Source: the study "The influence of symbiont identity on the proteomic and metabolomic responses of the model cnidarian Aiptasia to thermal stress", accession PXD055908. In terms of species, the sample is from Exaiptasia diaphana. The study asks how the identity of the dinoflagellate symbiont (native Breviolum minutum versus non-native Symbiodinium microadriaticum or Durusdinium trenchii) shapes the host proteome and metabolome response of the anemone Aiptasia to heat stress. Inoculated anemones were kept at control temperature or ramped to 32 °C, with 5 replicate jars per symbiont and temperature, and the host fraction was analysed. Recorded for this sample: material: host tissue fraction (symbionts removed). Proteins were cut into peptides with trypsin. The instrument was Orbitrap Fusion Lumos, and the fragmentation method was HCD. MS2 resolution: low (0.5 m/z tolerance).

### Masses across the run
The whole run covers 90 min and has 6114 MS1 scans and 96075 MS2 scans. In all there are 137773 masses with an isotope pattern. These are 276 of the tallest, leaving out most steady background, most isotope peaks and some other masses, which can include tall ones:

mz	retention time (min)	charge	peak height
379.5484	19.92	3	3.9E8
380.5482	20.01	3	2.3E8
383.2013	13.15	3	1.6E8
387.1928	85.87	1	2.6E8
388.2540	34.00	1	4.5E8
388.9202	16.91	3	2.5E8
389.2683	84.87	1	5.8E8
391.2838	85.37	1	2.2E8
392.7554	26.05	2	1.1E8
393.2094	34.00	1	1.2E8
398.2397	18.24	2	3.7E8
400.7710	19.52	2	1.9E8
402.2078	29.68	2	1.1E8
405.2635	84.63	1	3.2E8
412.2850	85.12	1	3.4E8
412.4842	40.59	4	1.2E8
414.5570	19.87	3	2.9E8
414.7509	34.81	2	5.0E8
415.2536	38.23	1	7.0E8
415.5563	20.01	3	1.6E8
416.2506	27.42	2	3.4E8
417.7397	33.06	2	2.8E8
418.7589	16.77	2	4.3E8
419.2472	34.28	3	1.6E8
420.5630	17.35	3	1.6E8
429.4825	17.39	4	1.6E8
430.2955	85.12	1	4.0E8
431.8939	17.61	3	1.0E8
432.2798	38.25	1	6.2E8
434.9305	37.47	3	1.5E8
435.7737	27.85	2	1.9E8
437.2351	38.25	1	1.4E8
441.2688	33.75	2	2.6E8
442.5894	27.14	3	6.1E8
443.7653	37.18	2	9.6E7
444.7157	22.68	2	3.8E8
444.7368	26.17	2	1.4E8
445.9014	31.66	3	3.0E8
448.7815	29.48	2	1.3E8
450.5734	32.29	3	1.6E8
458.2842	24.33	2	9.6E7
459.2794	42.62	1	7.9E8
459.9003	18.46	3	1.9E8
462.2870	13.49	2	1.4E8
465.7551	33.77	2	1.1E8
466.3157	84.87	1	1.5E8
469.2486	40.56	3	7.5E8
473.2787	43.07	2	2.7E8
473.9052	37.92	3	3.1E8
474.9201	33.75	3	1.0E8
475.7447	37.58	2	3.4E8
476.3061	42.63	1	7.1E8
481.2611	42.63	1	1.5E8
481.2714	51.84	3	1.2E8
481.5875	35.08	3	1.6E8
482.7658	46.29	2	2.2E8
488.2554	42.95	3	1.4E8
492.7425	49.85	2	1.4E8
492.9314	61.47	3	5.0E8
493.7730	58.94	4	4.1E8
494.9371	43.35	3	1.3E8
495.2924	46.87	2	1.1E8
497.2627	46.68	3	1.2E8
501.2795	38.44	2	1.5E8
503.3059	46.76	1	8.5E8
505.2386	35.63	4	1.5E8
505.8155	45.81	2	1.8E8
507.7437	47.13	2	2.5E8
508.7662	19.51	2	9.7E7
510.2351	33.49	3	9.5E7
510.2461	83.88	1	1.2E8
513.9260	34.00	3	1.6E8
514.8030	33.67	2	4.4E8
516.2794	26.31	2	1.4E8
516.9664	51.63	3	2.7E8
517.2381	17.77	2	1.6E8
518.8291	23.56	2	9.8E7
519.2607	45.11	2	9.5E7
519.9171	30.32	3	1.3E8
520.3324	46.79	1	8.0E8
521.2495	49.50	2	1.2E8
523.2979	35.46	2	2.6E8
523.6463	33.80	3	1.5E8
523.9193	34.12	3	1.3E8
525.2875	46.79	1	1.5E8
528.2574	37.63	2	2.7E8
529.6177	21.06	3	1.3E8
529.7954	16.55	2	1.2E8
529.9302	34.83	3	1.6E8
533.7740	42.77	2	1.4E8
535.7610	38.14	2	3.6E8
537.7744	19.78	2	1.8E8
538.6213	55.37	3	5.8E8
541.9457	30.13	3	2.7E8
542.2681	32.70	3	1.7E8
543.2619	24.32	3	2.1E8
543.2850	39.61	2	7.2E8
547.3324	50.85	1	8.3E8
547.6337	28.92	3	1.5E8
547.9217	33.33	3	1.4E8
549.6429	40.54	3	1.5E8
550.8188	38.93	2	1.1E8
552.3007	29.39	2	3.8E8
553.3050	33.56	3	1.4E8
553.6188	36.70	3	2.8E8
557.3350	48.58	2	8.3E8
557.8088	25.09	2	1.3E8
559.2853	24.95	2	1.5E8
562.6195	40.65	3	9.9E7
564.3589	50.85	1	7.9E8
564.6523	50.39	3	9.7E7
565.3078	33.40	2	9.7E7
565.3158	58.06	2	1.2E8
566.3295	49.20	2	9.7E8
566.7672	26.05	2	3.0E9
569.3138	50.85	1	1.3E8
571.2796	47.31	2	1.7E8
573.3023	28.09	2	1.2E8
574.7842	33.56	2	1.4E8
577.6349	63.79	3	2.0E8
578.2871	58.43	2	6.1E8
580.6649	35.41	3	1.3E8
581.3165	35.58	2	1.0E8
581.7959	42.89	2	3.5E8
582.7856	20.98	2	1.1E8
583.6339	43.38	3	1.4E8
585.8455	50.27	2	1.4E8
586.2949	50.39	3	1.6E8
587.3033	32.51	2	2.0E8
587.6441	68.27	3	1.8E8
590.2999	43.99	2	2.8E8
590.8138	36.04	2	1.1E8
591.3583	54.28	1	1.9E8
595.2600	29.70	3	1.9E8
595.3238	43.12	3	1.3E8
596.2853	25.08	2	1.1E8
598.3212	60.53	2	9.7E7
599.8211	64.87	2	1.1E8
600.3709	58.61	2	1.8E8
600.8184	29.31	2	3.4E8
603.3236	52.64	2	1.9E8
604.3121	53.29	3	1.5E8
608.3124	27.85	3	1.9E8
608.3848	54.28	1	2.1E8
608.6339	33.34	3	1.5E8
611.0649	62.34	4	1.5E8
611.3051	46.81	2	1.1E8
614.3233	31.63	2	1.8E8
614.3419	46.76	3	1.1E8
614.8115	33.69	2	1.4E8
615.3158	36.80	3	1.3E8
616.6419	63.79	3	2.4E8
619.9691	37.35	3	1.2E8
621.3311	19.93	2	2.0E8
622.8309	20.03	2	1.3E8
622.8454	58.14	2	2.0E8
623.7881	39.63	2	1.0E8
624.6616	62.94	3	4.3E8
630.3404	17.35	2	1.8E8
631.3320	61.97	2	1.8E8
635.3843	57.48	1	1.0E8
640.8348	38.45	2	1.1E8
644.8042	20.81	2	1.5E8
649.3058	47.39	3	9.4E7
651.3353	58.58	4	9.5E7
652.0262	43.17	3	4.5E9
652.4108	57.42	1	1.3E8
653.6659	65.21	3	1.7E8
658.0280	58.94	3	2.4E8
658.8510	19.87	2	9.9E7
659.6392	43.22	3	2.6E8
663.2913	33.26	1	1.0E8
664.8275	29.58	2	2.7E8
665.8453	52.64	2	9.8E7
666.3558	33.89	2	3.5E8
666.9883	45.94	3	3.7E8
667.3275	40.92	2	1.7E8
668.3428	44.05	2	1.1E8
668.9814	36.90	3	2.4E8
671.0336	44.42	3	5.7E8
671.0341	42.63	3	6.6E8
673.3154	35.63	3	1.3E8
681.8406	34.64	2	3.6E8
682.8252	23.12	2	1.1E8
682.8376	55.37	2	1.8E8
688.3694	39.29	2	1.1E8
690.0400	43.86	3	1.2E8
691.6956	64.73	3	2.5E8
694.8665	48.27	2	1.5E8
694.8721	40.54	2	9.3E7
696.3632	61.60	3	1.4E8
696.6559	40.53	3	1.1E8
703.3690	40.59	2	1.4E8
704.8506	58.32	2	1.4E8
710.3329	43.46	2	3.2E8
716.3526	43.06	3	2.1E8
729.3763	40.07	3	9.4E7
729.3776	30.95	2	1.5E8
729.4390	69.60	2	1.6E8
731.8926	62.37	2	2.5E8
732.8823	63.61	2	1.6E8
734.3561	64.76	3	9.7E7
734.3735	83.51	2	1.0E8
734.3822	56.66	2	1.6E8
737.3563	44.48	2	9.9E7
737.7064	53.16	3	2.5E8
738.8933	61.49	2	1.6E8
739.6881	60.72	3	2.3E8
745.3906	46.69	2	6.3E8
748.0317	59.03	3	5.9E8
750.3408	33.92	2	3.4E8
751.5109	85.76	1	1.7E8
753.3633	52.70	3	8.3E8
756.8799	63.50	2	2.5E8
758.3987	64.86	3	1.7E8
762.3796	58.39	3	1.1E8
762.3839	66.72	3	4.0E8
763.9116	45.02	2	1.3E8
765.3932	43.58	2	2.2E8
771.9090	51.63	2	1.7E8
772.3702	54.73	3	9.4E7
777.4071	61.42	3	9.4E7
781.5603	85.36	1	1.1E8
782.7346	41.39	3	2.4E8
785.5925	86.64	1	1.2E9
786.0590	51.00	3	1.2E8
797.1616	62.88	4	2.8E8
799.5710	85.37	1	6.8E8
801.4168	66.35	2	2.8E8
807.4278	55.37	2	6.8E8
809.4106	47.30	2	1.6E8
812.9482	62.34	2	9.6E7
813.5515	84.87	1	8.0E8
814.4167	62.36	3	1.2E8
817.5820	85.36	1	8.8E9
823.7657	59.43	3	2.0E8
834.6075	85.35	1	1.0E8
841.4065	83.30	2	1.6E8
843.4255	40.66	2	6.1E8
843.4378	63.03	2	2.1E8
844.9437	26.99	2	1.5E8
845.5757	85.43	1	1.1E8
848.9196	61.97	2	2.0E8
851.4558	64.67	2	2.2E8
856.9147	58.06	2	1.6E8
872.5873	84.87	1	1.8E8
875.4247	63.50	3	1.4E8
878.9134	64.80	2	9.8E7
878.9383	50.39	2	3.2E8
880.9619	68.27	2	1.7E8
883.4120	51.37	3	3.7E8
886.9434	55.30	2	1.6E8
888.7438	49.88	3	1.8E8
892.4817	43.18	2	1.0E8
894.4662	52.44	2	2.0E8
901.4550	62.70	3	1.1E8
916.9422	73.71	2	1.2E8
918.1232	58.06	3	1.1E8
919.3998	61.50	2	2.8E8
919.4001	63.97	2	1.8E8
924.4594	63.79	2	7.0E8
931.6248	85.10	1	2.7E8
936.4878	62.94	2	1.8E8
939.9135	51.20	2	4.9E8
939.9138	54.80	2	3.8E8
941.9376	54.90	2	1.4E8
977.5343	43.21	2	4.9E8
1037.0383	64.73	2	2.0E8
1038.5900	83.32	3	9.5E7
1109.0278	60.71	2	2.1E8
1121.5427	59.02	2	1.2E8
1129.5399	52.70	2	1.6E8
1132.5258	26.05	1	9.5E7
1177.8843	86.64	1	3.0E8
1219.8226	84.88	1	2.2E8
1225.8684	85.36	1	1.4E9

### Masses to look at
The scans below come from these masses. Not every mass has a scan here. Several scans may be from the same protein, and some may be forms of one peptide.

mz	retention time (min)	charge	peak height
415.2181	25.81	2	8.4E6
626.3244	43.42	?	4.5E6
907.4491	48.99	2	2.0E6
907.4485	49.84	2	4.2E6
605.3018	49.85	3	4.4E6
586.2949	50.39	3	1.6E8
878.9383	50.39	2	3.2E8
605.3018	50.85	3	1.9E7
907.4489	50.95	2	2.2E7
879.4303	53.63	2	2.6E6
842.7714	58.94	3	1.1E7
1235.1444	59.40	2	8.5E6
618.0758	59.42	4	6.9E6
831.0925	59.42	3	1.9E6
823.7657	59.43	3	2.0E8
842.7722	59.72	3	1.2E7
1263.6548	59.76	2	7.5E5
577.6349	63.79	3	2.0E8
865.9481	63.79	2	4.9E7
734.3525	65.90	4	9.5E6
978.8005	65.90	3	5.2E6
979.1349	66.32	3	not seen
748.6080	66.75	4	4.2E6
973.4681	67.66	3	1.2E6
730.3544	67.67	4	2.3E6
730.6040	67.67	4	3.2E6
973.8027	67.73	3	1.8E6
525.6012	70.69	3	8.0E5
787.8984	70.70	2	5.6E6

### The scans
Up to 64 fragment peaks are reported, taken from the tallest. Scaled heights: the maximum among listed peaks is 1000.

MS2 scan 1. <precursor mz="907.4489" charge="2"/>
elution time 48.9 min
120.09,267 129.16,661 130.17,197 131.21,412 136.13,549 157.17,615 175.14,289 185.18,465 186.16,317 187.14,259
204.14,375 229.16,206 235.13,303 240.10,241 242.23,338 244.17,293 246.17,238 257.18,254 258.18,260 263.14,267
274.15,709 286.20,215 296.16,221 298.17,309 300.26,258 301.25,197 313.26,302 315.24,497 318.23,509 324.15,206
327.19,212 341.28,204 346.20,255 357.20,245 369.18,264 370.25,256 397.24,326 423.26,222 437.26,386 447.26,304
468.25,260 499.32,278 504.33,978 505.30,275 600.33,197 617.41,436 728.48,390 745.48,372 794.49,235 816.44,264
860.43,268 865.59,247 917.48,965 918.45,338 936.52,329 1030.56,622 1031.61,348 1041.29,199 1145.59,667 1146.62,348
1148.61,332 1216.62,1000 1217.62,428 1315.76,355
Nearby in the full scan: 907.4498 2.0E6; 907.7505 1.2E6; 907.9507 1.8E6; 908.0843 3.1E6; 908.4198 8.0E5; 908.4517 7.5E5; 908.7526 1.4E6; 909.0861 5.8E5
Peak assignments: 157.17 a2 | 185.18 b2 | 204.14 y1 | 244.17 y2-NH3 | 296.16 b3-NH3 | 300.26 y3-H2O | 313.26 b3 | 318.23 y3 | 370.25 b4 | 447.26 y4 | 499.32 b5 | 504.33 y5 | 505.30 y5 13C | 600.33 y6-NH3 | 617.41 y6 | 745.48 y7 | 860.43 y8 | 917.48 y9 | 918.45 y9 13C | 936.52 b10-H2O | 1030.56 y10 | 1031.61 y10 13C | 1145.59 y11 | 1146.62 y11 13C | 1216.62 y12 | 1217.62 y12 13C | 1315.76 y13
Potential peptides:
  ALQGEVADLGDQLGEGGK[Carbamidomethyl] [0.25]
  ALQGEVADLGDQLGE[Carbamidomethyl]GGK [0.20]
Localization is not certain.
Protein: Myosin heavy chain (A0A913XA98), if the peptide is right

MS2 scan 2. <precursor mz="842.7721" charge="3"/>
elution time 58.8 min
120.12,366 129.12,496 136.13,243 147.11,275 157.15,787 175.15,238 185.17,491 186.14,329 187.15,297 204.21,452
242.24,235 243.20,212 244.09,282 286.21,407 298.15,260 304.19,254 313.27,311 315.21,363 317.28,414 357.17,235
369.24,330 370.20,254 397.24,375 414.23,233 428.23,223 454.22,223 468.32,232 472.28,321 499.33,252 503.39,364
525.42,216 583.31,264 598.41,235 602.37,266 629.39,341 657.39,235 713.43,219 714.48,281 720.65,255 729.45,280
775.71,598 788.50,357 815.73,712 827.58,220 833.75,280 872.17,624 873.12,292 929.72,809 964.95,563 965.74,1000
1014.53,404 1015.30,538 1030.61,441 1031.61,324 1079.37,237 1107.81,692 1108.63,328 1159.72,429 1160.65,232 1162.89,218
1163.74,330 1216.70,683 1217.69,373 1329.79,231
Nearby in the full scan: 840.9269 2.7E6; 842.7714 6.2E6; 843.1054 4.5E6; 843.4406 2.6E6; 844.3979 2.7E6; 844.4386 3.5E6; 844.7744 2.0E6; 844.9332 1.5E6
Peak assignments: 129.12 y1-H2O | 147.11 y1 | 157.15 a2 | 185.17 b2 | 204.21 y2 | 313.27 b3 | 317.28 y3 | 499.33 b5 | 503.39 y4 | 598.41 b6 | 602.37 y5 | 720.65 y14-H2O++ | 729.45 y14++ | 788.50 y7 | 815.73 y16++ | 872.17 y17++ | 929.72 y18++ | 964.95 y19++ | 1014.53 y20++ | 1030.61 y10 | 1031.61 y10 13C | 1079.37 y21++ | 1107.81 y22++ | 1159.72 y11 | 1160.65 y11 13C | 1216.70 y12 | 1217.69 y12 13C | 1329.79 y13
Potential peptides:
  ALQGEVADLGDQLGEGGKSVVE[Carbamidomethyl]LGK [0.90]
Protein: Myosin heavy chain (A0A913XA98)

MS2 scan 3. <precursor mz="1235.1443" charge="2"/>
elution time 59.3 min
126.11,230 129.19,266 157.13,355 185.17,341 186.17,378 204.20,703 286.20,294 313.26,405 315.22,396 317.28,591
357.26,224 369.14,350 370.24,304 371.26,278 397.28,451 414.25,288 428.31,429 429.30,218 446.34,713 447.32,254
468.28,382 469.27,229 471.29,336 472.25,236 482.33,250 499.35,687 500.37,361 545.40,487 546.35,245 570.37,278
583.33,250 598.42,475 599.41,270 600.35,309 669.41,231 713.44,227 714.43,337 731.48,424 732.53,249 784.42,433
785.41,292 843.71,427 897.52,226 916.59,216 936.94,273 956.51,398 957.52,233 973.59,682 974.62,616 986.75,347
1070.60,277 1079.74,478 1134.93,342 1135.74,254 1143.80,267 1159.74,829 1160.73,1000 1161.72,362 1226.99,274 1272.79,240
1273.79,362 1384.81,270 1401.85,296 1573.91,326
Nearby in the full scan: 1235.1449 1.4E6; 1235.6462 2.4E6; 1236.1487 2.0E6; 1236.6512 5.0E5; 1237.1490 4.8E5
Relative to scan 2, this peptide measures about 57.02 Da lighter. Shared peaks include that scan's b2, b3, b5, b6, y2 and y3. Moved by the same mass: scan 2's y4 to 446.34, y5 to 545.40, y7 to 731.48, y10 to 973.59, y12 to 1159.74.
Peak assignments: 129.19 y1-H2O | 157.13 a2 | 185.17 b2 | 186.17 y2-H2O | 204.20 y2 | 313.26 b3 | 317.28 y3 | 446.34 y4 | 447.32 y4 13C | 471.29 a5 | 482.33 b5-NH3 | 499.35 b5 | 545.40 y5 | 570.37 a6 | 598.42 b6 | 669.41 b7 | 713.44 y7-H2O | 731.48 y7 | 732.53 y7 13C | 784.42 b8 | 843.71 y17++ | 897.52 b9 | 916.59 y9 | 973.59 y10 | 1159.74 y12 | 1226.99 parent-NH3++ | 1272.79 y13
Potential peptides:
  ALQGEVADLGDQLGEGGKSVVELGK [0.99]
Protein: Myosin heavy chain (A0A913XA98)

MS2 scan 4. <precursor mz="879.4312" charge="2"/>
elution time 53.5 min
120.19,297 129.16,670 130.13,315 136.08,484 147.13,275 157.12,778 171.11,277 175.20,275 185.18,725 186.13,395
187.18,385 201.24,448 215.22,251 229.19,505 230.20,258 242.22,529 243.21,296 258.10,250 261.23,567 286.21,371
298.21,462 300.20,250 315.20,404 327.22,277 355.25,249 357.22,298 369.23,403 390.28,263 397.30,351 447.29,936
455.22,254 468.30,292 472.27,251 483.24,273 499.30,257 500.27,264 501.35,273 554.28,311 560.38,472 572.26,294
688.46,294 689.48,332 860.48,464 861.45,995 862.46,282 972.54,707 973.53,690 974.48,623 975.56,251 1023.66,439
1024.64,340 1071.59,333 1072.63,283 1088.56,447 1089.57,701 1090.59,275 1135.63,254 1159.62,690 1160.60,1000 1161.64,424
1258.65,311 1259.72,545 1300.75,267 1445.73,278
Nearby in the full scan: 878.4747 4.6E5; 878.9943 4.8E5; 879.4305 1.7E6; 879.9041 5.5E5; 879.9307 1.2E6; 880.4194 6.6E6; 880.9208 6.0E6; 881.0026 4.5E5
Peak assignments: 129.16 y1-H2O | 147.13 y1 | 157.12 a2 | 185.18 b2 | 261.23 y3 | 286.21 a3 | 390.28 y4 | 447.29 y5 | 472.27 a5 | 483.24 b5-NH3 | 500.27 b5 | 560.38 y6 | 688.46 y7 | 860.48 y9 | 973.53 y10 | 1088.56 y11 | 1159.62 y12 | 1258.65 y13
Potential peptides:
  ALQ[Deamidated]GEVADLGDQLGEGGK [0.75]
  ALQGEVADLGDQ[Deamidated]LGEGGK [0.15]
Localization is not certain.
Protein: Myosin heavy chain (A0A913XA98)

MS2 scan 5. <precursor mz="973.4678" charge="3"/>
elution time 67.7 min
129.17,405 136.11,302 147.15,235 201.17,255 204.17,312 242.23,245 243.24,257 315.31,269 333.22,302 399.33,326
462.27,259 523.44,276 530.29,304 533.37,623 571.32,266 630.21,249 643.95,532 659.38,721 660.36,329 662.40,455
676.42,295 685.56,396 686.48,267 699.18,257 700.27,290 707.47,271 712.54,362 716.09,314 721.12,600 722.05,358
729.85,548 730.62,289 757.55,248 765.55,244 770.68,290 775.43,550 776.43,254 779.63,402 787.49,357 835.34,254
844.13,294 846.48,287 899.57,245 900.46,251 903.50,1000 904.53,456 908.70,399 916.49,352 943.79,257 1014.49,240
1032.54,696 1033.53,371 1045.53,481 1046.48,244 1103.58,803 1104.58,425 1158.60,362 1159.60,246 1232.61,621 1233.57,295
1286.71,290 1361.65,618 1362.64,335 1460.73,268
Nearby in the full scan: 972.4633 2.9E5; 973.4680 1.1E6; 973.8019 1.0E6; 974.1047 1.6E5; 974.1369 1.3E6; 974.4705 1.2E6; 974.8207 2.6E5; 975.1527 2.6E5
Peak assignments: 129.17 a1 or y1-H2O | 147.15 y1 | 204.17 y2 | 242.23 a2 | 315.31 y3-H2O | 333.22 y3 | 399.33 b3 | 462.27 y4 | 523.44 b8++ | 530.29 b4 | 533.37 y5 | 643.95 b10++ | 659.38 b5 | 660.36 b5 13C | 662.40 y6 | 729.85 b12++ | 757.55 y15-H2O++ or y7-H2O | 770.68 b13-H2O++ | 775.43 y7 | 776.43 y7 13C | 779.63 b13++ | 787.49 b6 | 844.13 b14++ | 846.48 y8 | 899.57 b15-H2O++ or b7-NH3 | 903.50 y9 | 904.53 y9 13C | 908.70 b15++ | 916.49 b7 | 1014.49 y10-H2O | 1032.54 y10 | 1033.53 y10 13C | 1045.53 b8 | 1046.48 b8 13C | 1103.58 y11 | 1104.58 y11 13C | 1158.60 b9 | 1159.60 b9 13C | 1232.61 y12 | 1233.57 y12 13C | 1286.71 b10 | 1361.65 y13 | 1362.64 y13 13C | 1460.73 y14
Potential peptides:
  RLEMEKEELQTAVEEAEGALEAEEGK [0.99]
Protein: Myosin heavy chain (A0A913XA98)

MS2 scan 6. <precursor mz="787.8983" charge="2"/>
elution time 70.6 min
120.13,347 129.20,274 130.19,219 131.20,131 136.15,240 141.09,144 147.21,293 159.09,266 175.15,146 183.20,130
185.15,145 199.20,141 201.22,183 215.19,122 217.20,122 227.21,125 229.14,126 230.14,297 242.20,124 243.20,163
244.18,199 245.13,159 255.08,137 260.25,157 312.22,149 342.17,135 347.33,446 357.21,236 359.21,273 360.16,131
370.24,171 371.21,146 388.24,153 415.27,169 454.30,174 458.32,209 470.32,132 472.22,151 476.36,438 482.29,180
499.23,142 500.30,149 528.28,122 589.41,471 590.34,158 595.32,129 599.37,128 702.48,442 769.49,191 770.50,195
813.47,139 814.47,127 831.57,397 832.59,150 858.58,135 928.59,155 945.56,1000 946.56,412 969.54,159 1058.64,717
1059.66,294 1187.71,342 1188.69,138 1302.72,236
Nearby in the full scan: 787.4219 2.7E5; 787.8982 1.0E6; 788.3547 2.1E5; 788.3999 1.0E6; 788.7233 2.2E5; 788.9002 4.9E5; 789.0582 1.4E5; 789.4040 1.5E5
Peak assignments: 129.20 y1-H2O | 141.09 b2-H2O | 147.21 y1 | 159.09 b2 | 242.20 y2-H2O | 243.20 y2-NH3 | 255.08 b3-H2O | 260.25 y2 | 347.33 y3 | 370.24 b4-H2O | 388.24 b4 | 458.32 y4-H2O | 476.36 y4 | 499.23 b5-H2O | 500.30 b5-NH3 | 589.41 y5 | 590.34 y5 13C | 702.48 y6 | 813.47 y7-H2O | 831.57 y7 | 832.59 y7 13C | 928.59 y8-NH3 | 945.56 y8 | 946.56 y8 13C | 969.54 b9-NH3 | 1058.64 y9 | 1059.66 y9 13C | 1187.71 y10 | 1188.69 y10 13C | 1302.72 y11
Potential peptides:
  GTNDELNELLESLK [0.99]
Protein: Myosin heavy chain (A0A913XA98)

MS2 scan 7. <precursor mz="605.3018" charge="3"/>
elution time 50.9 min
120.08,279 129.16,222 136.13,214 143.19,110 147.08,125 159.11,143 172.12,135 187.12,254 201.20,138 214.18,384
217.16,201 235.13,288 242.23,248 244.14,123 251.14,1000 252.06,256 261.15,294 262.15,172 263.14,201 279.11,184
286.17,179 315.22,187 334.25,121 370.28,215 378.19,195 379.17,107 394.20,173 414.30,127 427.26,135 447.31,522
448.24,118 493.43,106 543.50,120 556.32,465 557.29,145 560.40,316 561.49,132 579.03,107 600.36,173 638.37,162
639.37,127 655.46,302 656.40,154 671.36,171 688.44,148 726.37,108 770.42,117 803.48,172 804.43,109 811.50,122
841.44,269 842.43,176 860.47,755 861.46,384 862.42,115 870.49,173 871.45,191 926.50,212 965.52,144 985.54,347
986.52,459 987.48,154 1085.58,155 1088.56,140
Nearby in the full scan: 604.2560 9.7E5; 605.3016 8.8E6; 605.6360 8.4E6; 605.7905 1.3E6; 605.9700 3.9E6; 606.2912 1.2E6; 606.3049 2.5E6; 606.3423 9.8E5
Compared with scan 3, this peptide measures about 655.39 Da lighter. Shifted by that mass: that scan's b8 to 129.16 (b1 here), b9 to 242.23 (b2 here), y9 to 261.15 (y3 here).
Peak assignments: 129.16 b1 | 147.08 y1 | 214.18 a2 | 242.23 b2 | 261.15 y3 | 370.28 b3 | 427.26 b4 | 447.31 y5 | 448.24 y5 13C | 556.32 b5 | 557.29 b5 13C | 560.40 y6 | 561.49 y6 13C | 638.37 b6-NH3 | 655.46 b6 | 656.40 b6 13C | 671.36 y7-NH3 | 688.44 y7 | 726.37 b7 | 803.48 y8 | 804.43 y8 13C | 841.44 b8 | 842.43 b8 13C | 860.47 y9 | 861.46 y9 13C | 1088.56 y11
Potential peptides:
  [Carbamidomethyl]-ALQGEVADLGDQLGEGGK [0.70]
Protein: Myosin heavy chain (A0A913XA98), if the peptide is right

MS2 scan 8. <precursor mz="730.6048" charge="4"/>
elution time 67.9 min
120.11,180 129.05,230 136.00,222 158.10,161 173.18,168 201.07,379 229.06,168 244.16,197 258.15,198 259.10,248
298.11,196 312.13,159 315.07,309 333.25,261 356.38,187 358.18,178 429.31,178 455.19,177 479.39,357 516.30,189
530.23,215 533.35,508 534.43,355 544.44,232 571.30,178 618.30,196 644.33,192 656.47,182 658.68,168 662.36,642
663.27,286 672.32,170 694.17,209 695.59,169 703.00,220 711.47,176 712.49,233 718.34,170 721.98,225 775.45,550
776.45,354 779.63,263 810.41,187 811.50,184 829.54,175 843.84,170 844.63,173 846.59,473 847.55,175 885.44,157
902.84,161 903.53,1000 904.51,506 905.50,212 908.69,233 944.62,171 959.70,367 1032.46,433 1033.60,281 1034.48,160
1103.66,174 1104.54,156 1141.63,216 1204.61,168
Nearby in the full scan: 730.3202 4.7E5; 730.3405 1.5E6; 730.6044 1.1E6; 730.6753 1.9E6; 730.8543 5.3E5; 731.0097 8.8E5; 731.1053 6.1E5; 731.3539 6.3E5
Peak assignments: 333.25 y3 | 516.30 y5-NH3 | 530.23 b4 | 533.35 y5 | 662.36 y6 | 663.27 y6 13C | 775.45 y7 | 776.45 y7 13C | 779.63 b13++ | 846.59 y8 | 847.55 y8 13C | 903.53 y9 | 904.51 y9 13C | 908.69 b15++ | 1032.46 y10 | 1033.60 y10 13C | 1103.66 y11 | 1141.63 b9-NH3
Potential peptides:
  RLEMEKEELQTAVEEAEGALEAEEGK at M+1 [0.99]
Protein: Myosin heavy chain (A0A913XA98)

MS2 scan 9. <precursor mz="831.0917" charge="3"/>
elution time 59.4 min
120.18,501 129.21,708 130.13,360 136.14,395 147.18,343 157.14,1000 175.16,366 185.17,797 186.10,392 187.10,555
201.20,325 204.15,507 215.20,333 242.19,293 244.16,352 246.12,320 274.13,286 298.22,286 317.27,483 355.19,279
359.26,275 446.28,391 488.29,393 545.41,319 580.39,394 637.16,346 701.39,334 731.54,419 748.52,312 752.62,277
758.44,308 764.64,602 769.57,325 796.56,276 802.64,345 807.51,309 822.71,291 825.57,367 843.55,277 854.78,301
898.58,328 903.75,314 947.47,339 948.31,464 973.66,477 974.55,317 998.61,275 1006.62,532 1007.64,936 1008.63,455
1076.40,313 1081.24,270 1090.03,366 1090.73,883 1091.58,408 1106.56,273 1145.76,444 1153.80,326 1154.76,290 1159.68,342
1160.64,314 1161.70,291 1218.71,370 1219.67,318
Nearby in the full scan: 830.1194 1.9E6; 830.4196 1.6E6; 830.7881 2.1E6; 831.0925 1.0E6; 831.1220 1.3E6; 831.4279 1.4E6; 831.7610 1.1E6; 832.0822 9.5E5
Compared with scan 3, the neutral mass is about 21.98 Da heavier. The peaks in common include that scan's y2, y3, y4, y5, y7, y10, y12 and y17++.
Peak assignments: 147.18 y1 | 157.14 a2 | 185.17 b2 | 204.15 y2 | 317.27 y3 | 446.28 y4 | 545.41 y5 | 580.39 y12++ or b6-H2O | 637.16 y13++ | 701.39 y14++ | 731.54 y7 | 758.44 y15++ | 843.55 y17++ | 947.47 y19++ | 973.66 y10 | 974.55 y10 13C | 1081.24 y22-H2O++ | 1090.03 y22++ | 1159.68 y12 | 1160.64 y12 13C
Potential peptides:
  ALQGEVADLGDQLGEGGKSVVELGK, carrying a sodium ion in place of a proton (+21.982 Da) at an undetermined site [0.90]
Protein: Myosin heavy chain (A0A913XA98)

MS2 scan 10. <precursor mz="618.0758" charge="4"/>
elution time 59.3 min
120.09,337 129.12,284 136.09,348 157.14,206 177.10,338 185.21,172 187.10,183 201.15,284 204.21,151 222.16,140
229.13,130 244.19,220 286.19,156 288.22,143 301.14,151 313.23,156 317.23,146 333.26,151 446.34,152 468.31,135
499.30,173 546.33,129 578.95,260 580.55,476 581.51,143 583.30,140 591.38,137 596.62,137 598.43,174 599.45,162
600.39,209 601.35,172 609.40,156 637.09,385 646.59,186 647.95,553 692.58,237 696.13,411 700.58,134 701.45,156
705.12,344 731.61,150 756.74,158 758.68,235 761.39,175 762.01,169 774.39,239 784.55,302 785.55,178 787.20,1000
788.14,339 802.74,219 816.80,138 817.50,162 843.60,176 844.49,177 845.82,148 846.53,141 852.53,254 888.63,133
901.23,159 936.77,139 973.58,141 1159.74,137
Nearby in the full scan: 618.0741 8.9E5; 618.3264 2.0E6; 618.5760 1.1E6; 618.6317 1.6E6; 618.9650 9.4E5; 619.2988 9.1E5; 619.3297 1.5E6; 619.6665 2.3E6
The same neutral mass as scan 3, in a different charge state and at about the same time. Shared peaks include that scan's b8, y2, y3, y4, y7, y10, y12 and y17++.
Peak assignments: 129.12 y1-H2O | 157.14 a2 or b3++ | 185.21 b2 | 187.10 y2-NH3 | 204.21 y2 | 313.23 b3 | 317.23 y3 | 446.34 y4 | 499.30 b5 | 580.55 y12++ | 598.43 b6 | 637.09 y13++ | 731.61 y7 | 758.68 y15++ | 784.55 b8 | 785.55 b8 13C | 787.20 y16++ | 843.60 y17++ | 901.23 y18++ | 936.77 y19++ | 973.58 y10 | 1159.74 y12
Potential peptides:
  ALQGEVADLGDQLGEGGKSVVELGK [0.99]
Protein: Myosin heavy chain (A0A913XA98)

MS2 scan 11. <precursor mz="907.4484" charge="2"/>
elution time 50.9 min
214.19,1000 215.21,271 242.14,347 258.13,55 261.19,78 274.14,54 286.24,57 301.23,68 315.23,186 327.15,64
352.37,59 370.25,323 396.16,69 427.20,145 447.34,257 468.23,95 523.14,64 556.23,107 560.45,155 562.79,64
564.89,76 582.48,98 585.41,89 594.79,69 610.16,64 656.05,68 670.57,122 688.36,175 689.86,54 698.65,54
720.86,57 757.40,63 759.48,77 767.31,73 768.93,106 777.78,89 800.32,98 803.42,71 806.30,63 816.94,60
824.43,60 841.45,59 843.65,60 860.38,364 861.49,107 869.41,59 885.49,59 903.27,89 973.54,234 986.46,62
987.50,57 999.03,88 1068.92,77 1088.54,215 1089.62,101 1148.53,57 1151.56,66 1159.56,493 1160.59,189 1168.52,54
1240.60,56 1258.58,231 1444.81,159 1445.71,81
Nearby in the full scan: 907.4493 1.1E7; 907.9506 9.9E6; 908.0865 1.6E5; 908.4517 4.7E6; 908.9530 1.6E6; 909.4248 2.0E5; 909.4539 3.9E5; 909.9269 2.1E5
Peak assignments: 214.19 a2 | 242.14 b2 | 261.19 y3 | 370.25 b3 | 427.20 b4 | 447.34 y5 | 556.23 b5 | 560.45 y6 | 688.36 y7 | 803.42 y8 | 824.43 b8-NH3 | 841.45 b8 | 843.65 y17++ | 860.38 y9 | 861.49 y9 13C | 973.54 y10 | 1088.54 y11 | 1089.62 y11 13C | 1159.56 y12 | 1160.59 y12 13C | 1240.60 y13-H2O | 1258.58 y13 | 1444.81 y15 | 1445.71 y15 13C
Potential peptides:
  [Carbamidomethyl]-ALQGEVADLGDQLGEGGK [0.70]
Protein: Myosin heavy chain (A0A913XA98), if the peptide is right

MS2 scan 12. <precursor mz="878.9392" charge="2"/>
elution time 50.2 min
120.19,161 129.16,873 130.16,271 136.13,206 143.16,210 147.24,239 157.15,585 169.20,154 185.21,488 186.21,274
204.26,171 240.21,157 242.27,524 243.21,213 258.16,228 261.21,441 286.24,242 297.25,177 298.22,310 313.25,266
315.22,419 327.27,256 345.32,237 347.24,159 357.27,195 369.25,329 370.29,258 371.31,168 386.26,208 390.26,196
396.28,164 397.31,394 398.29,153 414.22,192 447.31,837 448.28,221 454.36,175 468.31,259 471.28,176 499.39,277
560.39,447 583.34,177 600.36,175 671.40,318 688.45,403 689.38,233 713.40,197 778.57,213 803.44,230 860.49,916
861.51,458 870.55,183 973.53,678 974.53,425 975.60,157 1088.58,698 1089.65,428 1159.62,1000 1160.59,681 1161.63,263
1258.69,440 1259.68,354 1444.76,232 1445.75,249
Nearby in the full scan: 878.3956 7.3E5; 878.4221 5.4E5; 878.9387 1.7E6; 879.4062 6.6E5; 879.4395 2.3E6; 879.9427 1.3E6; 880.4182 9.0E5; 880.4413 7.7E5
Compared with scan 3, this peptide measures about 712.41 Da lighter. Recurring here: that scan's b2, b3, b5 and y2. Moved by the same mass: scan 3's y10 to 261.21 (y3 here), y12 to 447.31 (y5 here), y13 to 560.39 (y6 here).
Peak assignments: 129.16 y1-H2O | 147.24 y1 | 157.15 a2 | 185.21 b2 | 204.26 y2 | 261.21 y3 | 313.25 b3 | 370.29 b4 | 390.26 y4 | 447.31 y5 | 448.28 y5 13C | 471.28 a5 | 499.39 b5 | 560.39 y6 | 671.40 y7-NH3 | 688.45 y7 | 689.38 y7 13C | 803.44 y8 | 860.49 y9 | 861.51 y9 13C | 973.53 y10 | 974.53 y10 13C | 1088.58 y11 | 1089.65 y11 13C | 1159.62 y12 | 1160.59 y12 13C | 1258.69 y13 | 1259.68 y13 13C | 1444.76 y15 | 1445.75 y15 13C
Potential peptides:
  ALQGEVADLGDQLGEGGK [0.99]
Protein: Myosin heavy chain (A0A913XA98)

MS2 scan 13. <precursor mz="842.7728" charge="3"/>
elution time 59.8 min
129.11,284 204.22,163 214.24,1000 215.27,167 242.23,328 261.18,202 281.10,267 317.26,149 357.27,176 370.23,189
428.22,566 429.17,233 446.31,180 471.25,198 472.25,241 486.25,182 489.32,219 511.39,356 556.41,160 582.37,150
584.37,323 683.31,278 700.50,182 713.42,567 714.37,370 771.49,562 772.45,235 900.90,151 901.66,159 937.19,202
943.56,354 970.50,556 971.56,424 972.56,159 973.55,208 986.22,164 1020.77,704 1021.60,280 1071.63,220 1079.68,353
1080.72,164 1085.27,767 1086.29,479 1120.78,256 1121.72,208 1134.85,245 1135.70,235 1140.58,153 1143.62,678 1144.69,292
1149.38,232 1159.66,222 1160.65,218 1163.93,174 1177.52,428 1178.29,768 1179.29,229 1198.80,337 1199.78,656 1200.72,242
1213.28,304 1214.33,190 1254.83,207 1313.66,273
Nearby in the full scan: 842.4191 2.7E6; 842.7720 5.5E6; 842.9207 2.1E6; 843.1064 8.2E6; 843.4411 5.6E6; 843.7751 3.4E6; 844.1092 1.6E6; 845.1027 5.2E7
Relative to scan 10, this peptide measures about 57.02 Da heavier. Shared peaks include scan 10's y2, y3, y4, y10, y12 and y18++. Moved by the same mass: scan 10's b2 to 242.23, b3 to 370.23, b5 to 556.41.
Peak assignments: 129.11 b1 | 204.22 y2 | 214.24 a2 | 242.23 b2 | 317.26 y3 | 370.23 b3 | 446.31 y4 | 556.41 b5 | 900.90 y18++ | 973.55 y10 | 986.22 y20++ | 1159.66 y12 | 1199.78 y24++
Potential peptides:
  [Carbamidomethyl]-ALQGEVADLGDQLGEGGKSVVELGK [0.80]
Protein: Myosin heavy chain (A0A913XA98), if the peptide is right

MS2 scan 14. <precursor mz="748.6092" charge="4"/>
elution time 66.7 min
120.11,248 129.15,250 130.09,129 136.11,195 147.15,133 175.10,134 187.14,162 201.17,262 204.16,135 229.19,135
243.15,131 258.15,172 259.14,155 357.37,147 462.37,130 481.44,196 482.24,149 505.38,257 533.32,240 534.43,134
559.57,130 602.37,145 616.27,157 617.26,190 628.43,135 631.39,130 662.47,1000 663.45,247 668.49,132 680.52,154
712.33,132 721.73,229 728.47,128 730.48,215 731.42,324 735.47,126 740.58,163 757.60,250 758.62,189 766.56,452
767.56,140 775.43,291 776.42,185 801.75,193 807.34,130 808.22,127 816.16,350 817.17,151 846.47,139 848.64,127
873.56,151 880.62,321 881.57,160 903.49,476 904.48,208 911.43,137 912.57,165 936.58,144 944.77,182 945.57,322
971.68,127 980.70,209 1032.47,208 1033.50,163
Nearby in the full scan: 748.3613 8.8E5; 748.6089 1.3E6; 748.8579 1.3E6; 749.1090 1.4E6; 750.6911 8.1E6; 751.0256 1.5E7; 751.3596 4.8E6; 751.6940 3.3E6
Peak assignments: 129.15 y1-H2O | 147.15 y1 | 187.14 y2-NH3 | 204.16 y2 | 462.37 y4 | 533.32 y5 | 662.47 y6 | 663.45 y6 13C | 680.52 b10++ | 766.56 y15++ or b12++ | 775.43 y7 | 776.42 y7 13C | 816.16 b13++ | 846.47 y8 | 880.62 b14++ | 903.49 y9 | 904.48 y9 13C | 980.70 b16++ | 1032.47 y10 | 1033.50 y10 13C
Potential peptides:
  [Carbamidomethyl]-RLEM[Oxidation]EKEELQTAVEEAEGALEAEEGK [0.15]
  RLEM[Oxidation]EKE[Carbamidomethyl]ELQTAVEEAEGALEAEEGK [0.10]
  RLEM[Oxidation]E[Carbamidomethyl]KEELQTAVEEAEGALEAEEGK [0.10]
  RLE[Carbamidomethyl]M[Oxidation]EKEELQTAVEEAEGALEAEEGK [0.10]
Localization is not certain.
Protein: Myosin heavy chain (A0A913XA98), if the peptide is right

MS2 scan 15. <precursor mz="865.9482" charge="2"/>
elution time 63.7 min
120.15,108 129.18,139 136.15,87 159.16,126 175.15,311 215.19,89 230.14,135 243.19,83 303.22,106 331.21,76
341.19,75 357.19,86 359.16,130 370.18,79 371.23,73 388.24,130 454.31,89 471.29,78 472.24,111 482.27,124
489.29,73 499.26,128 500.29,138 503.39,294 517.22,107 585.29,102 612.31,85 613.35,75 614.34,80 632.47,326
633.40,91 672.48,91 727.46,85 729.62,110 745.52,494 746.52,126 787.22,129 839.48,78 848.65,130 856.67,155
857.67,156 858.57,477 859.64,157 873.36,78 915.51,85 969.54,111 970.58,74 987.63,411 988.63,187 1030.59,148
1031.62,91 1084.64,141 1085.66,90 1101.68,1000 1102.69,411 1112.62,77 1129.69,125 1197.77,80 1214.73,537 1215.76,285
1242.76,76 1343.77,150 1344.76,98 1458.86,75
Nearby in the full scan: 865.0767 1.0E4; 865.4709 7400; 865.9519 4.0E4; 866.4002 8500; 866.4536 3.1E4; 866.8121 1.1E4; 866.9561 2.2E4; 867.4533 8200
Relative to scan 6, the neutral mass is about 156.10 Da heavier. Shared peaks include that scan's b2 and b4. Moved by the same mass: scan 6's y1 to 303.22 (y2 here), y3 to 503.39 (y4 here), y4 to 632.47 (y5 here), y5 to 745.52 (y6 here), y6 to 858.57 (y7 here).
Peak assignments: 159.16 b2 | 175.15 y1 | 303.22 y2 | 370.18 b4-H2O | 388.24 b4 | 489.29 a5 | 499.26 b5-H2O | 500.29 b5-NH3 | 503.39 y4 | 517.22 b5 | 612.31 b6-H2O | 614.34 y5-H2O | 632.47 y5 | 633.40 y5 13C | 672.48 y11++ | 727.46 y6-H2O | 745.52 y6 | 746.52 y6 13C | 787.22 y13++ | 858.57 y7 | 859.64 y7 13C | 873.36 b8 | 969.54 b9-NH3 or y8-H2O | 987.63 y8 | 988.63 y8 13C | 1084.64 y9-NH3 | 1085.66 y9-NH3 13C | 1101.68 y9 | 1102.69 y9 13C | 1197.77 y10-NH3 | 1214.73 y10 | 1215.76 y10 13C | 1343.77 y11 | 1344.76 y11 13C | 1458.86 y12
Potential peptides:
  GTNDELNELLESLKR [0.99]
Protein: Myosin heavy chain (A0A913XA98)

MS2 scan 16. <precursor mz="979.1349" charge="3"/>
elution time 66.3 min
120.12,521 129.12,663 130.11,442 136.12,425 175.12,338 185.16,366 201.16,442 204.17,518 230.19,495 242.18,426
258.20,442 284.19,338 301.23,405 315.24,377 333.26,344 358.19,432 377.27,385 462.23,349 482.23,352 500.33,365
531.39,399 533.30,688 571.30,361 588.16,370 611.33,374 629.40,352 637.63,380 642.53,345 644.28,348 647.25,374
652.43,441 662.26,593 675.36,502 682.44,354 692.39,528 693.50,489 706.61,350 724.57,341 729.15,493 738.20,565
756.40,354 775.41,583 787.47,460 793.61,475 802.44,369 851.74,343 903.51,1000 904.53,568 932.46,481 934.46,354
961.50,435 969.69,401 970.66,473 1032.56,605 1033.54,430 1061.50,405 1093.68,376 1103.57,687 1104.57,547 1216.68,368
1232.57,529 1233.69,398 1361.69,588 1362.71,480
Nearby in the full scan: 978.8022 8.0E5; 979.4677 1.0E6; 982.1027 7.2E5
Peak assignments: 129.12 a1 or y1-H2O | 204.17 y2 | 242.18 a2 | 333.26 y3 | 462.23 y4 | 531.39 b8++ | 533.30 y5 | 662.26 y6 | 675.36 b5 | 775.41 y7 | 787.47 b13++ | 903.51 y9 | 904.53 y9 13C | 932.46 b7 | 1032.56 y10 | 1033.54 y10 13C | 1061.50 b8 | 1103.57 y11 | 1104.57 y11 13C | 1232.57 y12 | 1233.69 y12 13C | 1361.69 y13 | 1362.71 y13 13C
Potential peptides:
  RLEM[Oxidation]EKEELQTAVEEAEGALEAEEGK at M+1 [0.99]
Protein: Myosin heavy chain (A0A913XA98)

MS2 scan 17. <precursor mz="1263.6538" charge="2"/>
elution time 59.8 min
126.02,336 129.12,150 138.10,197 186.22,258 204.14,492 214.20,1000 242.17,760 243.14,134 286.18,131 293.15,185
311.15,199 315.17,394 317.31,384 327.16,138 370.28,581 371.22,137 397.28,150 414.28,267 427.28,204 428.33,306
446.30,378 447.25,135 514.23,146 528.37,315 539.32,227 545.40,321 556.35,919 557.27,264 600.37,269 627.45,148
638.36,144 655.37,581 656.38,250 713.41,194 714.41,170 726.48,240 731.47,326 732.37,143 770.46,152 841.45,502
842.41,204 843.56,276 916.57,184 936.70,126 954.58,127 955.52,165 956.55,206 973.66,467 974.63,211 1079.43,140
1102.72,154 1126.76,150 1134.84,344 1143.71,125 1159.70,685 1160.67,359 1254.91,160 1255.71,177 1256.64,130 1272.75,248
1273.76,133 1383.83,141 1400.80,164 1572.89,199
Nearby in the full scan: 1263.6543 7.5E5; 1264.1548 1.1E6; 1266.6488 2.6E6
Relative to scan 10, this peptide measures about 57.02 Da heavier. Shared peaks include that scan's y2, y3, y4, y7, y10, y12, y17++ and y19++. Moved by the same mass: that scan's b2 to 242.17, b3 to 370.28, b5 to 556.35, b6 to 655.37, b8 to 841.45.
Peak assignments: 129.12 b1 | 186.22 y2-H2O | 204.14 y2 | 214.20 a2 | 242.17 b2 | 317.31 y3 | 370.28 b3 | 371.22 b3 13C | 427.28 b4 | 428.33 y4-H2O | 446.30 y4 | 447.25 y4 13C | 528.37 a5 or y5-NH3 | 539.32 b5-NH3 | 545.40 y5 | 556.35 b5 | 557.27 b5 13C | 627.45 y6-NH3 or a6 | 638.36 b6-NH3 | 655.37 b6 | 656.38 b6 13C | 713.41 y7-H2O | 726.48 b7 | 731.47 y7 | 732.37 y7 13C | 841.45 b8 | 842.41 b8 13C | 843.56 y17++ | 916.57 y9 | 936.70 y19++ | 954.58 b9 | 955.52 y10-H2O | 956.55 y10-NH3 | 973.66 y10 | 974.63 y10 13C | 1079.43 y22++ | 1102.72 y11 | 1159.70 y12 | 1160.67 y12 13C | 1254.91 parent-H2O++ | 1272.75 y13 | 1273.76 y13 13C | 1383.83 y14-NH3 | 1400.80 y14 | 1572.89 y16
Potential peptides:
  [Carbamidomethyl]-ALQGEVADLGDQLGEGGKSVVELGK [0.85]
Protein: Myosin heavy chain (A0A913XA98)

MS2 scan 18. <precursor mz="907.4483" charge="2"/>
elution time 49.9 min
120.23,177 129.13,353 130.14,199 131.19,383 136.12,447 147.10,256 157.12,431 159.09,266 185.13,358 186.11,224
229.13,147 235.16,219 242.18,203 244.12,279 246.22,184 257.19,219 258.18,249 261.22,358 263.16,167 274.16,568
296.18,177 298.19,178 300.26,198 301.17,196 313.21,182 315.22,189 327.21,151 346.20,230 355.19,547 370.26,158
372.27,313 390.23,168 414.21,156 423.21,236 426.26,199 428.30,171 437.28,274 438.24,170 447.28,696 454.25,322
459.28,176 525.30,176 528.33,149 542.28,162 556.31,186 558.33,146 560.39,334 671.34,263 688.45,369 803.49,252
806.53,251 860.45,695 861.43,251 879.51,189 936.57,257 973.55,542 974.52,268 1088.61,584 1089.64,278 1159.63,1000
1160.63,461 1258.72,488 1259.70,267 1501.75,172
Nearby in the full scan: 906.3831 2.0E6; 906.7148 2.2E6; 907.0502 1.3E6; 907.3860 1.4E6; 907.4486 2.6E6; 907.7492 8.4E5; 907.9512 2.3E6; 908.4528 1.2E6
Against scan 12, the neutral mass is about 57.02 Da heavier. Shared peaks include that scan's y6, y7, y8, y9, y10, y11, y12 and y13. Shifted by that mass: scan 12's b5 to 556.31, y15 to 1501.75.
Peak assignments: 129.13 y1-H2O | 147.10 y1 | 157.12 a2 | 185.13 b2 | 244.12 y3-NH3 | 261.22 y3 | 296.18 b3-NH3 | 313.21 b3 | 370.26 b4 | 372.27 y4-H2O | 390.23 y4 | 447.28 y5 | 528.33 a5 | 542.28 y6-H2O | 556.31 b5 | 560.39 y6 | 671.34 y7-NH3 | 688.45 y7 | 803.49 y8 | 860.45 y9 | 861.43 y9 13C | 936.57 b9-H2O | 973.55 y10 | 974.52 y10 13C | 1088.61 y11 | 1089.64 y11 13C | 1159.63 y12 | 1160.63 y12 13C | 1258.72 y13 | 1259.70 y13 13C | 1501.75 y15
Potential peptides:
  ALQGE[Carbamidomethyl]VADLGDQLGEGGK [0.70]
Protein: Myosin heavy chain (A0A913XA98), if the peptide is right

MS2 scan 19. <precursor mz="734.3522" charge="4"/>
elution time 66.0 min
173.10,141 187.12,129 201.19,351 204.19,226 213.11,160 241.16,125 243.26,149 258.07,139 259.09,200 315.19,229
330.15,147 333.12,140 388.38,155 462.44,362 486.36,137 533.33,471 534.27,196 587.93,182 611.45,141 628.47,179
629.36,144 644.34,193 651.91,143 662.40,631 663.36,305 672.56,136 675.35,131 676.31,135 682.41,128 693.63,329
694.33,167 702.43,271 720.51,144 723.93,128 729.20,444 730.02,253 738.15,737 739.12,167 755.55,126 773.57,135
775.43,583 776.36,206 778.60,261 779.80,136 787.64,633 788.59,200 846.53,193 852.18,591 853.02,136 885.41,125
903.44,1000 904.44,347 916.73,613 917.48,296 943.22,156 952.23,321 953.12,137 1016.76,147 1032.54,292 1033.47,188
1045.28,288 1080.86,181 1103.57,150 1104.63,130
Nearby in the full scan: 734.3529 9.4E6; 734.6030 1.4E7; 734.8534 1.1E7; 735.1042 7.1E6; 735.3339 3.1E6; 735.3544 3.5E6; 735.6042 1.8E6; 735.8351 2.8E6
Against scan 5, the neutral mass is about 16.00 Da heavier. The peaks in common include scan 5's y4, y5, y6, y7, y8, y9, y10 and y11. Shifted by that mass, divided by the ion's charge: that scan's b5 to 675.35, b10++ to 651.91, b12++ to 738.15, b13++ to 787.64, b14++ to 852.18.
Peak assignments: 187.12 y2-NH3 | 204.19 y2 | 315.19 y3-H2O | 333.12 y3 | 388.38 y7++ | 462.44 y4 | 533.33 y5 | 534.27 y5 13C | 587.93 b9++ | 644.34 y6-H2O | 651.91 b10++ | 662.40 y6 | 663.36 y6 13C | 675.35 b5 | 702.43 b11++ | 738.15 b12++ | 775.43 y7 | 776.36 y7 13C | 778.60 b13-H2O++ | 787.64 b13++ | 846.53 y8 | 852.18 b14++ | 903.44 y9 | 904.44 y9 13C | 916.73 b15++ | 943.22 b16-H2O++ | 952.23 b16++ | 1016.76 b17++ | 1032.54 y10 | 1033.47 y10 13C | 1045.28 b18++ | 1080.86 b19++ | 1103.57 y11 | 1104.63 y11 13C
Potential peptides:
  RLEM[Oxidation]EKEELQTAVEEAEGALEAEEGK [0.99]
Protein: Myosin heavy chain (A0A913XA98)

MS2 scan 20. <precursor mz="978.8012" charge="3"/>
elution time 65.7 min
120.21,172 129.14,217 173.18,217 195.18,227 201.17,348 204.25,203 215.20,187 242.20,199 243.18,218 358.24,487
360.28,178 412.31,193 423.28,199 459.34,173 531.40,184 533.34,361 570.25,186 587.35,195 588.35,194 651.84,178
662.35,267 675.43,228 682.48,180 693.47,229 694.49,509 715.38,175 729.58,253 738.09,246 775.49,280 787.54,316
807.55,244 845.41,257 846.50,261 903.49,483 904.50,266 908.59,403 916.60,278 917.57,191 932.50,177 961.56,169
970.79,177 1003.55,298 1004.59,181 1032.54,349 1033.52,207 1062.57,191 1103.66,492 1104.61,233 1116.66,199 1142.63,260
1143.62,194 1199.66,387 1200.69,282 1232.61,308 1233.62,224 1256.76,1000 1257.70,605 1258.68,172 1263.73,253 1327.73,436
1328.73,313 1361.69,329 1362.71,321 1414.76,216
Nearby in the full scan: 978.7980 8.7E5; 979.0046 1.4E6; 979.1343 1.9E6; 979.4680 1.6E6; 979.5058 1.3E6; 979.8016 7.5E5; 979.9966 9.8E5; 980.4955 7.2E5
Same neutral mass as scan 19, in a different charge state and at about the same time. The peaks in common include scan 19's y2, y5, y6, y7, y8, y9, y10 and y11.
Peak assignments: 129.14 a1 or y1-H2O | 204.25 y2 | 242.20 a2 | 531.40 b8++ | 533.34 y5 | 651.84 b10++ | 662.35 y6 | 675.43 b5 | 738.09 b12++ | 775.49 y7 | 787.54 b13++ | 846.50 y8 | 903.49 y9 | 904.50 y9 13C | 916.60 b15++ | 932.50 b7 | 1032.54 y10 | 1033.52 y10 13C | 1103.66 y11 | 1104.61 y11 13C | 1232.61 y12 | 1233.62 y12 13C | 1361.69 y13 | 1362.71 y13 13C
Potential peptides:
  RLEM[Oxidation]EKEELQTAVEEAEGALEAEEGK [0.99]
Protein: Myosin heavy chain (A0A913XA98)

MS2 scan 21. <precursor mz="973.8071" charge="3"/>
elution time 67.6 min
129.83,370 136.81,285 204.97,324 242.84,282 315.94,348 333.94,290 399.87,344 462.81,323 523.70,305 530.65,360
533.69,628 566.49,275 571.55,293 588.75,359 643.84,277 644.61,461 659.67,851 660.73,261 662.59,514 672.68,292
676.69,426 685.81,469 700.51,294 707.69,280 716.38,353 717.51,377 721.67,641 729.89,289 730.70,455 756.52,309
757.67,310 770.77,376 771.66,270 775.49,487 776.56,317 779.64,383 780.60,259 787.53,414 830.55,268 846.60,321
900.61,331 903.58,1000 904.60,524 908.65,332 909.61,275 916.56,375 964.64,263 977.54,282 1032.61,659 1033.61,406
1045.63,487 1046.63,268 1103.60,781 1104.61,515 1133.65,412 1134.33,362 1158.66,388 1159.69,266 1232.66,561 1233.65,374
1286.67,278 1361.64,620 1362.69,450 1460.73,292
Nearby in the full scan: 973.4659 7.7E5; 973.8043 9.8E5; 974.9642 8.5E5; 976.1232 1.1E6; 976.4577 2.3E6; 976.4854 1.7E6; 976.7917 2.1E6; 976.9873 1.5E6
Peak assignments: 643.84 b10++ | 662.59 y6 | 672.68 y13-H2O++ or b17+++ | 729.89 b12++ | 775.49 y7 | 776.56 y7 13C | 779.64 b13++ | 787.53 b6 | 846.60 y8 | 903.58 y9 | 904.60 y9 13C | 908.65 b15++ | 916.56 b7 | 1032.61 y10 | 1033.61 y10 13C | 1045.63 b8 | 1046.63 b8 13C | 1103.60 y11 | 1104.61 y11 13C | 1158.66 b9 | 1159.69 b9 13C | 1232.66 y12 | 1233.65 y12 13C | 1286.67 b10 | 1361.64 y13 | 1362.69 y13 13C | 1460.73 y14
Potential peptides:
  RLEMEKEELQTAVEEAEGALEAEEGK at M+1 [0.99]
Protein: Myosin heavy chain (A0A913XA98)

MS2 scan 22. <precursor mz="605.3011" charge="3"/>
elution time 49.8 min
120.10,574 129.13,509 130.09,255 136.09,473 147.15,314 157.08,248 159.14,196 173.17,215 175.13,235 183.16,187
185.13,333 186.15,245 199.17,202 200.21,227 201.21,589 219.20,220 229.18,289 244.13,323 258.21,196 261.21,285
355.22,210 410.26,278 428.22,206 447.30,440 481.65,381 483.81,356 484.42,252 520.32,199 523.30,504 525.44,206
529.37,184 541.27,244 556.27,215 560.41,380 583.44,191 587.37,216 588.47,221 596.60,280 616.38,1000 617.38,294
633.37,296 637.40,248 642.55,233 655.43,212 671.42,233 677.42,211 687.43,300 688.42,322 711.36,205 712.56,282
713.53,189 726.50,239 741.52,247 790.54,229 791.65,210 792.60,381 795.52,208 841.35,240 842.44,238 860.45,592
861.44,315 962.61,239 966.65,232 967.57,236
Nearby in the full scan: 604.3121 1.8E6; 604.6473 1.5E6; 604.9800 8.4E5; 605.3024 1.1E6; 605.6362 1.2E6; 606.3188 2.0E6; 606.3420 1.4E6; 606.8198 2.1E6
Peak assignments: 129.13 y1-H2O | 147.15 y1 | 157.08 a2 or b3++ | 185.13 b2 | 244.13 y3-NH3 | 261.21 y3 | 447.30 y5 | 556.27 b5 | 560.41 y6 | 637.40 b6-H2O | 655.43 b6 | 671.42 y7-NH3 | 688.42 y7 | 726.50 b7 | 860.45 y9 | 861.44 y9 13C
Potential peptides:
  ALQGE[Carbamidomethyl]VADLGDQLGEGGK [0.35]
Protein: Myosin heavy chain (A0A913XA98), if the peptide is right

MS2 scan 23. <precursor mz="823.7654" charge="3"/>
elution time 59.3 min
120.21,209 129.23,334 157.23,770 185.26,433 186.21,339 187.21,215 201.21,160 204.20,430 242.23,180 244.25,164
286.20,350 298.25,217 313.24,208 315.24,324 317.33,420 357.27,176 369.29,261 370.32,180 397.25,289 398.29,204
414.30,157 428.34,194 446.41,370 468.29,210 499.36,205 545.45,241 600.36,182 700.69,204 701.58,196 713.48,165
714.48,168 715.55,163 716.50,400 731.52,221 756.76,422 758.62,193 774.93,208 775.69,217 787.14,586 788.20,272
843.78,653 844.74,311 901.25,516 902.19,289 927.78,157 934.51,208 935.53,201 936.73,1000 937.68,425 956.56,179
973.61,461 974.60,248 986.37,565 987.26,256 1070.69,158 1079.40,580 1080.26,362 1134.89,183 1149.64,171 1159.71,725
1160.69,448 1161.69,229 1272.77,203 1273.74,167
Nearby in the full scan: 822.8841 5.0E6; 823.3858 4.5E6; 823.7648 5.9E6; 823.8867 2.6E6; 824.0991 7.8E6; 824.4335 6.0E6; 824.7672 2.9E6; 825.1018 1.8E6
Same neutral mass as scan 10, at another charge and at about the same time. Shared peaks include that scan's y7, y10, y12, y15++, y16++, y17++, y18++ and y19++.
Peak assignments: 129.23 y1-H2O | 157.23 a2 | 185.26 b2 | 204.20 y2 | 313.24 b3 | 317.33 y3 | 428.34 y4-H2O | 446.41 y4 | 499.36 b5 | 545.45 y5 | 713.48 y7-H2O | 714.48 y7-NH3 | 731.52 y7 | 758.62 y15++ | 787.14 y16++ | 843.78 y17++ | 901.25 y18++ | 927.78 y19-H2O++ | 936.73 y19++ | 956.56 y10-NH3 | 973.61 y10 | 974.60 y10 13C | 986.37 y20++ | 1079.40 y22++ | 1159.71 y12 | 1160.69 y12 13C | 1272.77 y13 | 1273.74 y13 13C
Potential peptides:
  ALQGEVADLGDQLGEGGKSVVELGK [0.99]
Protein: Myosin heavy chain (A0A913XA98)

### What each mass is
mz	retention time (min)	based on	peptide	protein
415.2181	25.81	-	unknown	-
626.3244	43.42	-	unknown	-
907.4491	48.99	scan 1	ALQGEVADLGDQLGEGGK[Carbamidomethyl] (only a guess)	Myosin heavy chain (A0A913XA98), if the peptide is right
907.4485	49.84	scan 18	ALQGE[Carbamidomethyl]VADLGDQLGEGGK (uncertain)	Myosin heavy chain (A0A913XA98), if the peptide is right
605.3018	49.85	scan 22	ALQGE[Carbamidomethyl]VADLGDQLGEGGK (only a guess)	Myosin heavy chain (A0A913XA98), if the peptide is right
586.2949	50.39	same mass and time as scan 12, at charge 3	ALQGEVADLGDQLGEGGK	Myosin heavy chain (A0A913XA98)
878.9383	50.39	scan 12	ALQGEVADLGDQLGEGGK	Myosin heavy chain (A0A913XA98)
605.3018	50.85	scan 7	[Carbamidomethyl]-ALQGEVADLGDQLGEGGK (uncertain)	Myosin heavy chain (A0A913XA98), if the peptide is right
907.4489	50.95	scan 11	[Carbamidomethyl]-ALQGEVADLGDQLGEGGK (uncertain)	Myosin heavy chain (A0A913XA98), if the peptide is right
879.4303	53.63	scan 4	ALQ[Deamidated]GEVADLGDQLGEGGK (site uncertain)	Myosin heavy chain (A0A913XA98)
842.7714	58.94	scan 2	ALQGEVADLGDQLGEGGKSVVE[Carbamidomethyl]LGK	Myosin heavy chain (A0A913XA98)
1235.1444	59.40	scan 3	ALQGEVADLGDQLGEGGKSVVELGK	Myosin heavy chain (A0A913XA98)
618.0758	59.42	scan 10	ALQGEVADLGDQLGEGGKSVVELGK	Myosin heavy chain (A0A913XA98)
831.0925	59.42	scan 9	ALQGEVADLGDQLGEGGKSVVELGK plus a sodium ion in place of a proton (+21.982 Da), site not determined	Myosin heavy chain (A0A913XA98)
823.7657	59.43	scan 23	ALQGEVADLGDQLGEGGKSVVELGK	Myosin heavy chain (A0A913XA98)
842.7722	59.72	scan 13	[Carbamidomethyl]-ALQGEVADLGDQLGEGGKSVVELGK (uncertain)	Myosin heavy chain (A0A913XA98), if the peptide is right
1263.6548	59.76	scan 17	[Carbamidomethyl]-ALQGEVADLGDQLGEGGKSVVELGK	Myosin heavy chain (A0A913XA98)
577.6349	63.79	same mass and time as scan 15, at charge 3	GTNDELNELLESLKR	Myosin heavy chain (A0A913XA98)
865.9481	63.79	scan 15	GTNDELNELLESLKR	Myosin heavy chain (A0A913XA98)
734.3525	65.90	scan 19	RLEM[Oxidation]EKEELQTAVEEAEGALEAEEGK	Myosin heavy chain (A0A913XA98)
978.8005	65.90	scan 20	RLEM[Oxidation]EKEELQTAVEEAEGALEAEEGK	Myosin heavy chain (A0A913XA98)
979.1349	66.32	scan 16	RLEM[Oxidation]EKEELQTAVEEAEGALEAEEGK at M+1	Myosin heavy chain (A0A913XA98)
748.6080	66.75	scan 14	[Carbamidomethyl]-RLEM[Oxidation]EKEELQTAVEEAEGALEAEEGK (only a guess)	Myosin heavy chain (A0A913XA98), if the peptide is right
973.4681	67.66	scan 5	RLEMEKEELQTAVEEAEGALEAEEGK	Myosin heavy chain (A0A913XA98)
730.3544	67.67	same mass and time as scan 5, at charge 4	RLEMEKEELQTAVEEAEGALEAEEGK	Myosin heavy chain (A0A913XA98)
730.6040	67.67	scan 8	RLEMEKEELQTAVEEAEGALEAEEGK at M+1	Myosin heavy chain (A0A913XA98)
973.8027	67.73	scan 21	RLEMEKEELQTAVEEAEGALEAEEGK at M+1	Myosin heavy chain (A0A913XA98)
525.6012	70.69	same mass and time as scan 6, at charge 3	GTNDELNELLESLK	Myosin heavy chain (A0A913XA98)
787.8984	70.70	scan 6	GTNDELNELLESLK	Myosin heavy chain (A0A913XA98)

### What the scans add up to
- Scans 2, 3, 4, 5, 6, 8, 9, 10, 12, 15, 16, 17, 19, 20, 21 and 23: 5 peptides of Myosin heavy chain (A0A913XA98). These scans cover residues 1472-1486, 1490-1514 and 1518-1543 of its 1944 residues. Scans 1, 7, 11, 13, 14, 18 and 22 may belong here too.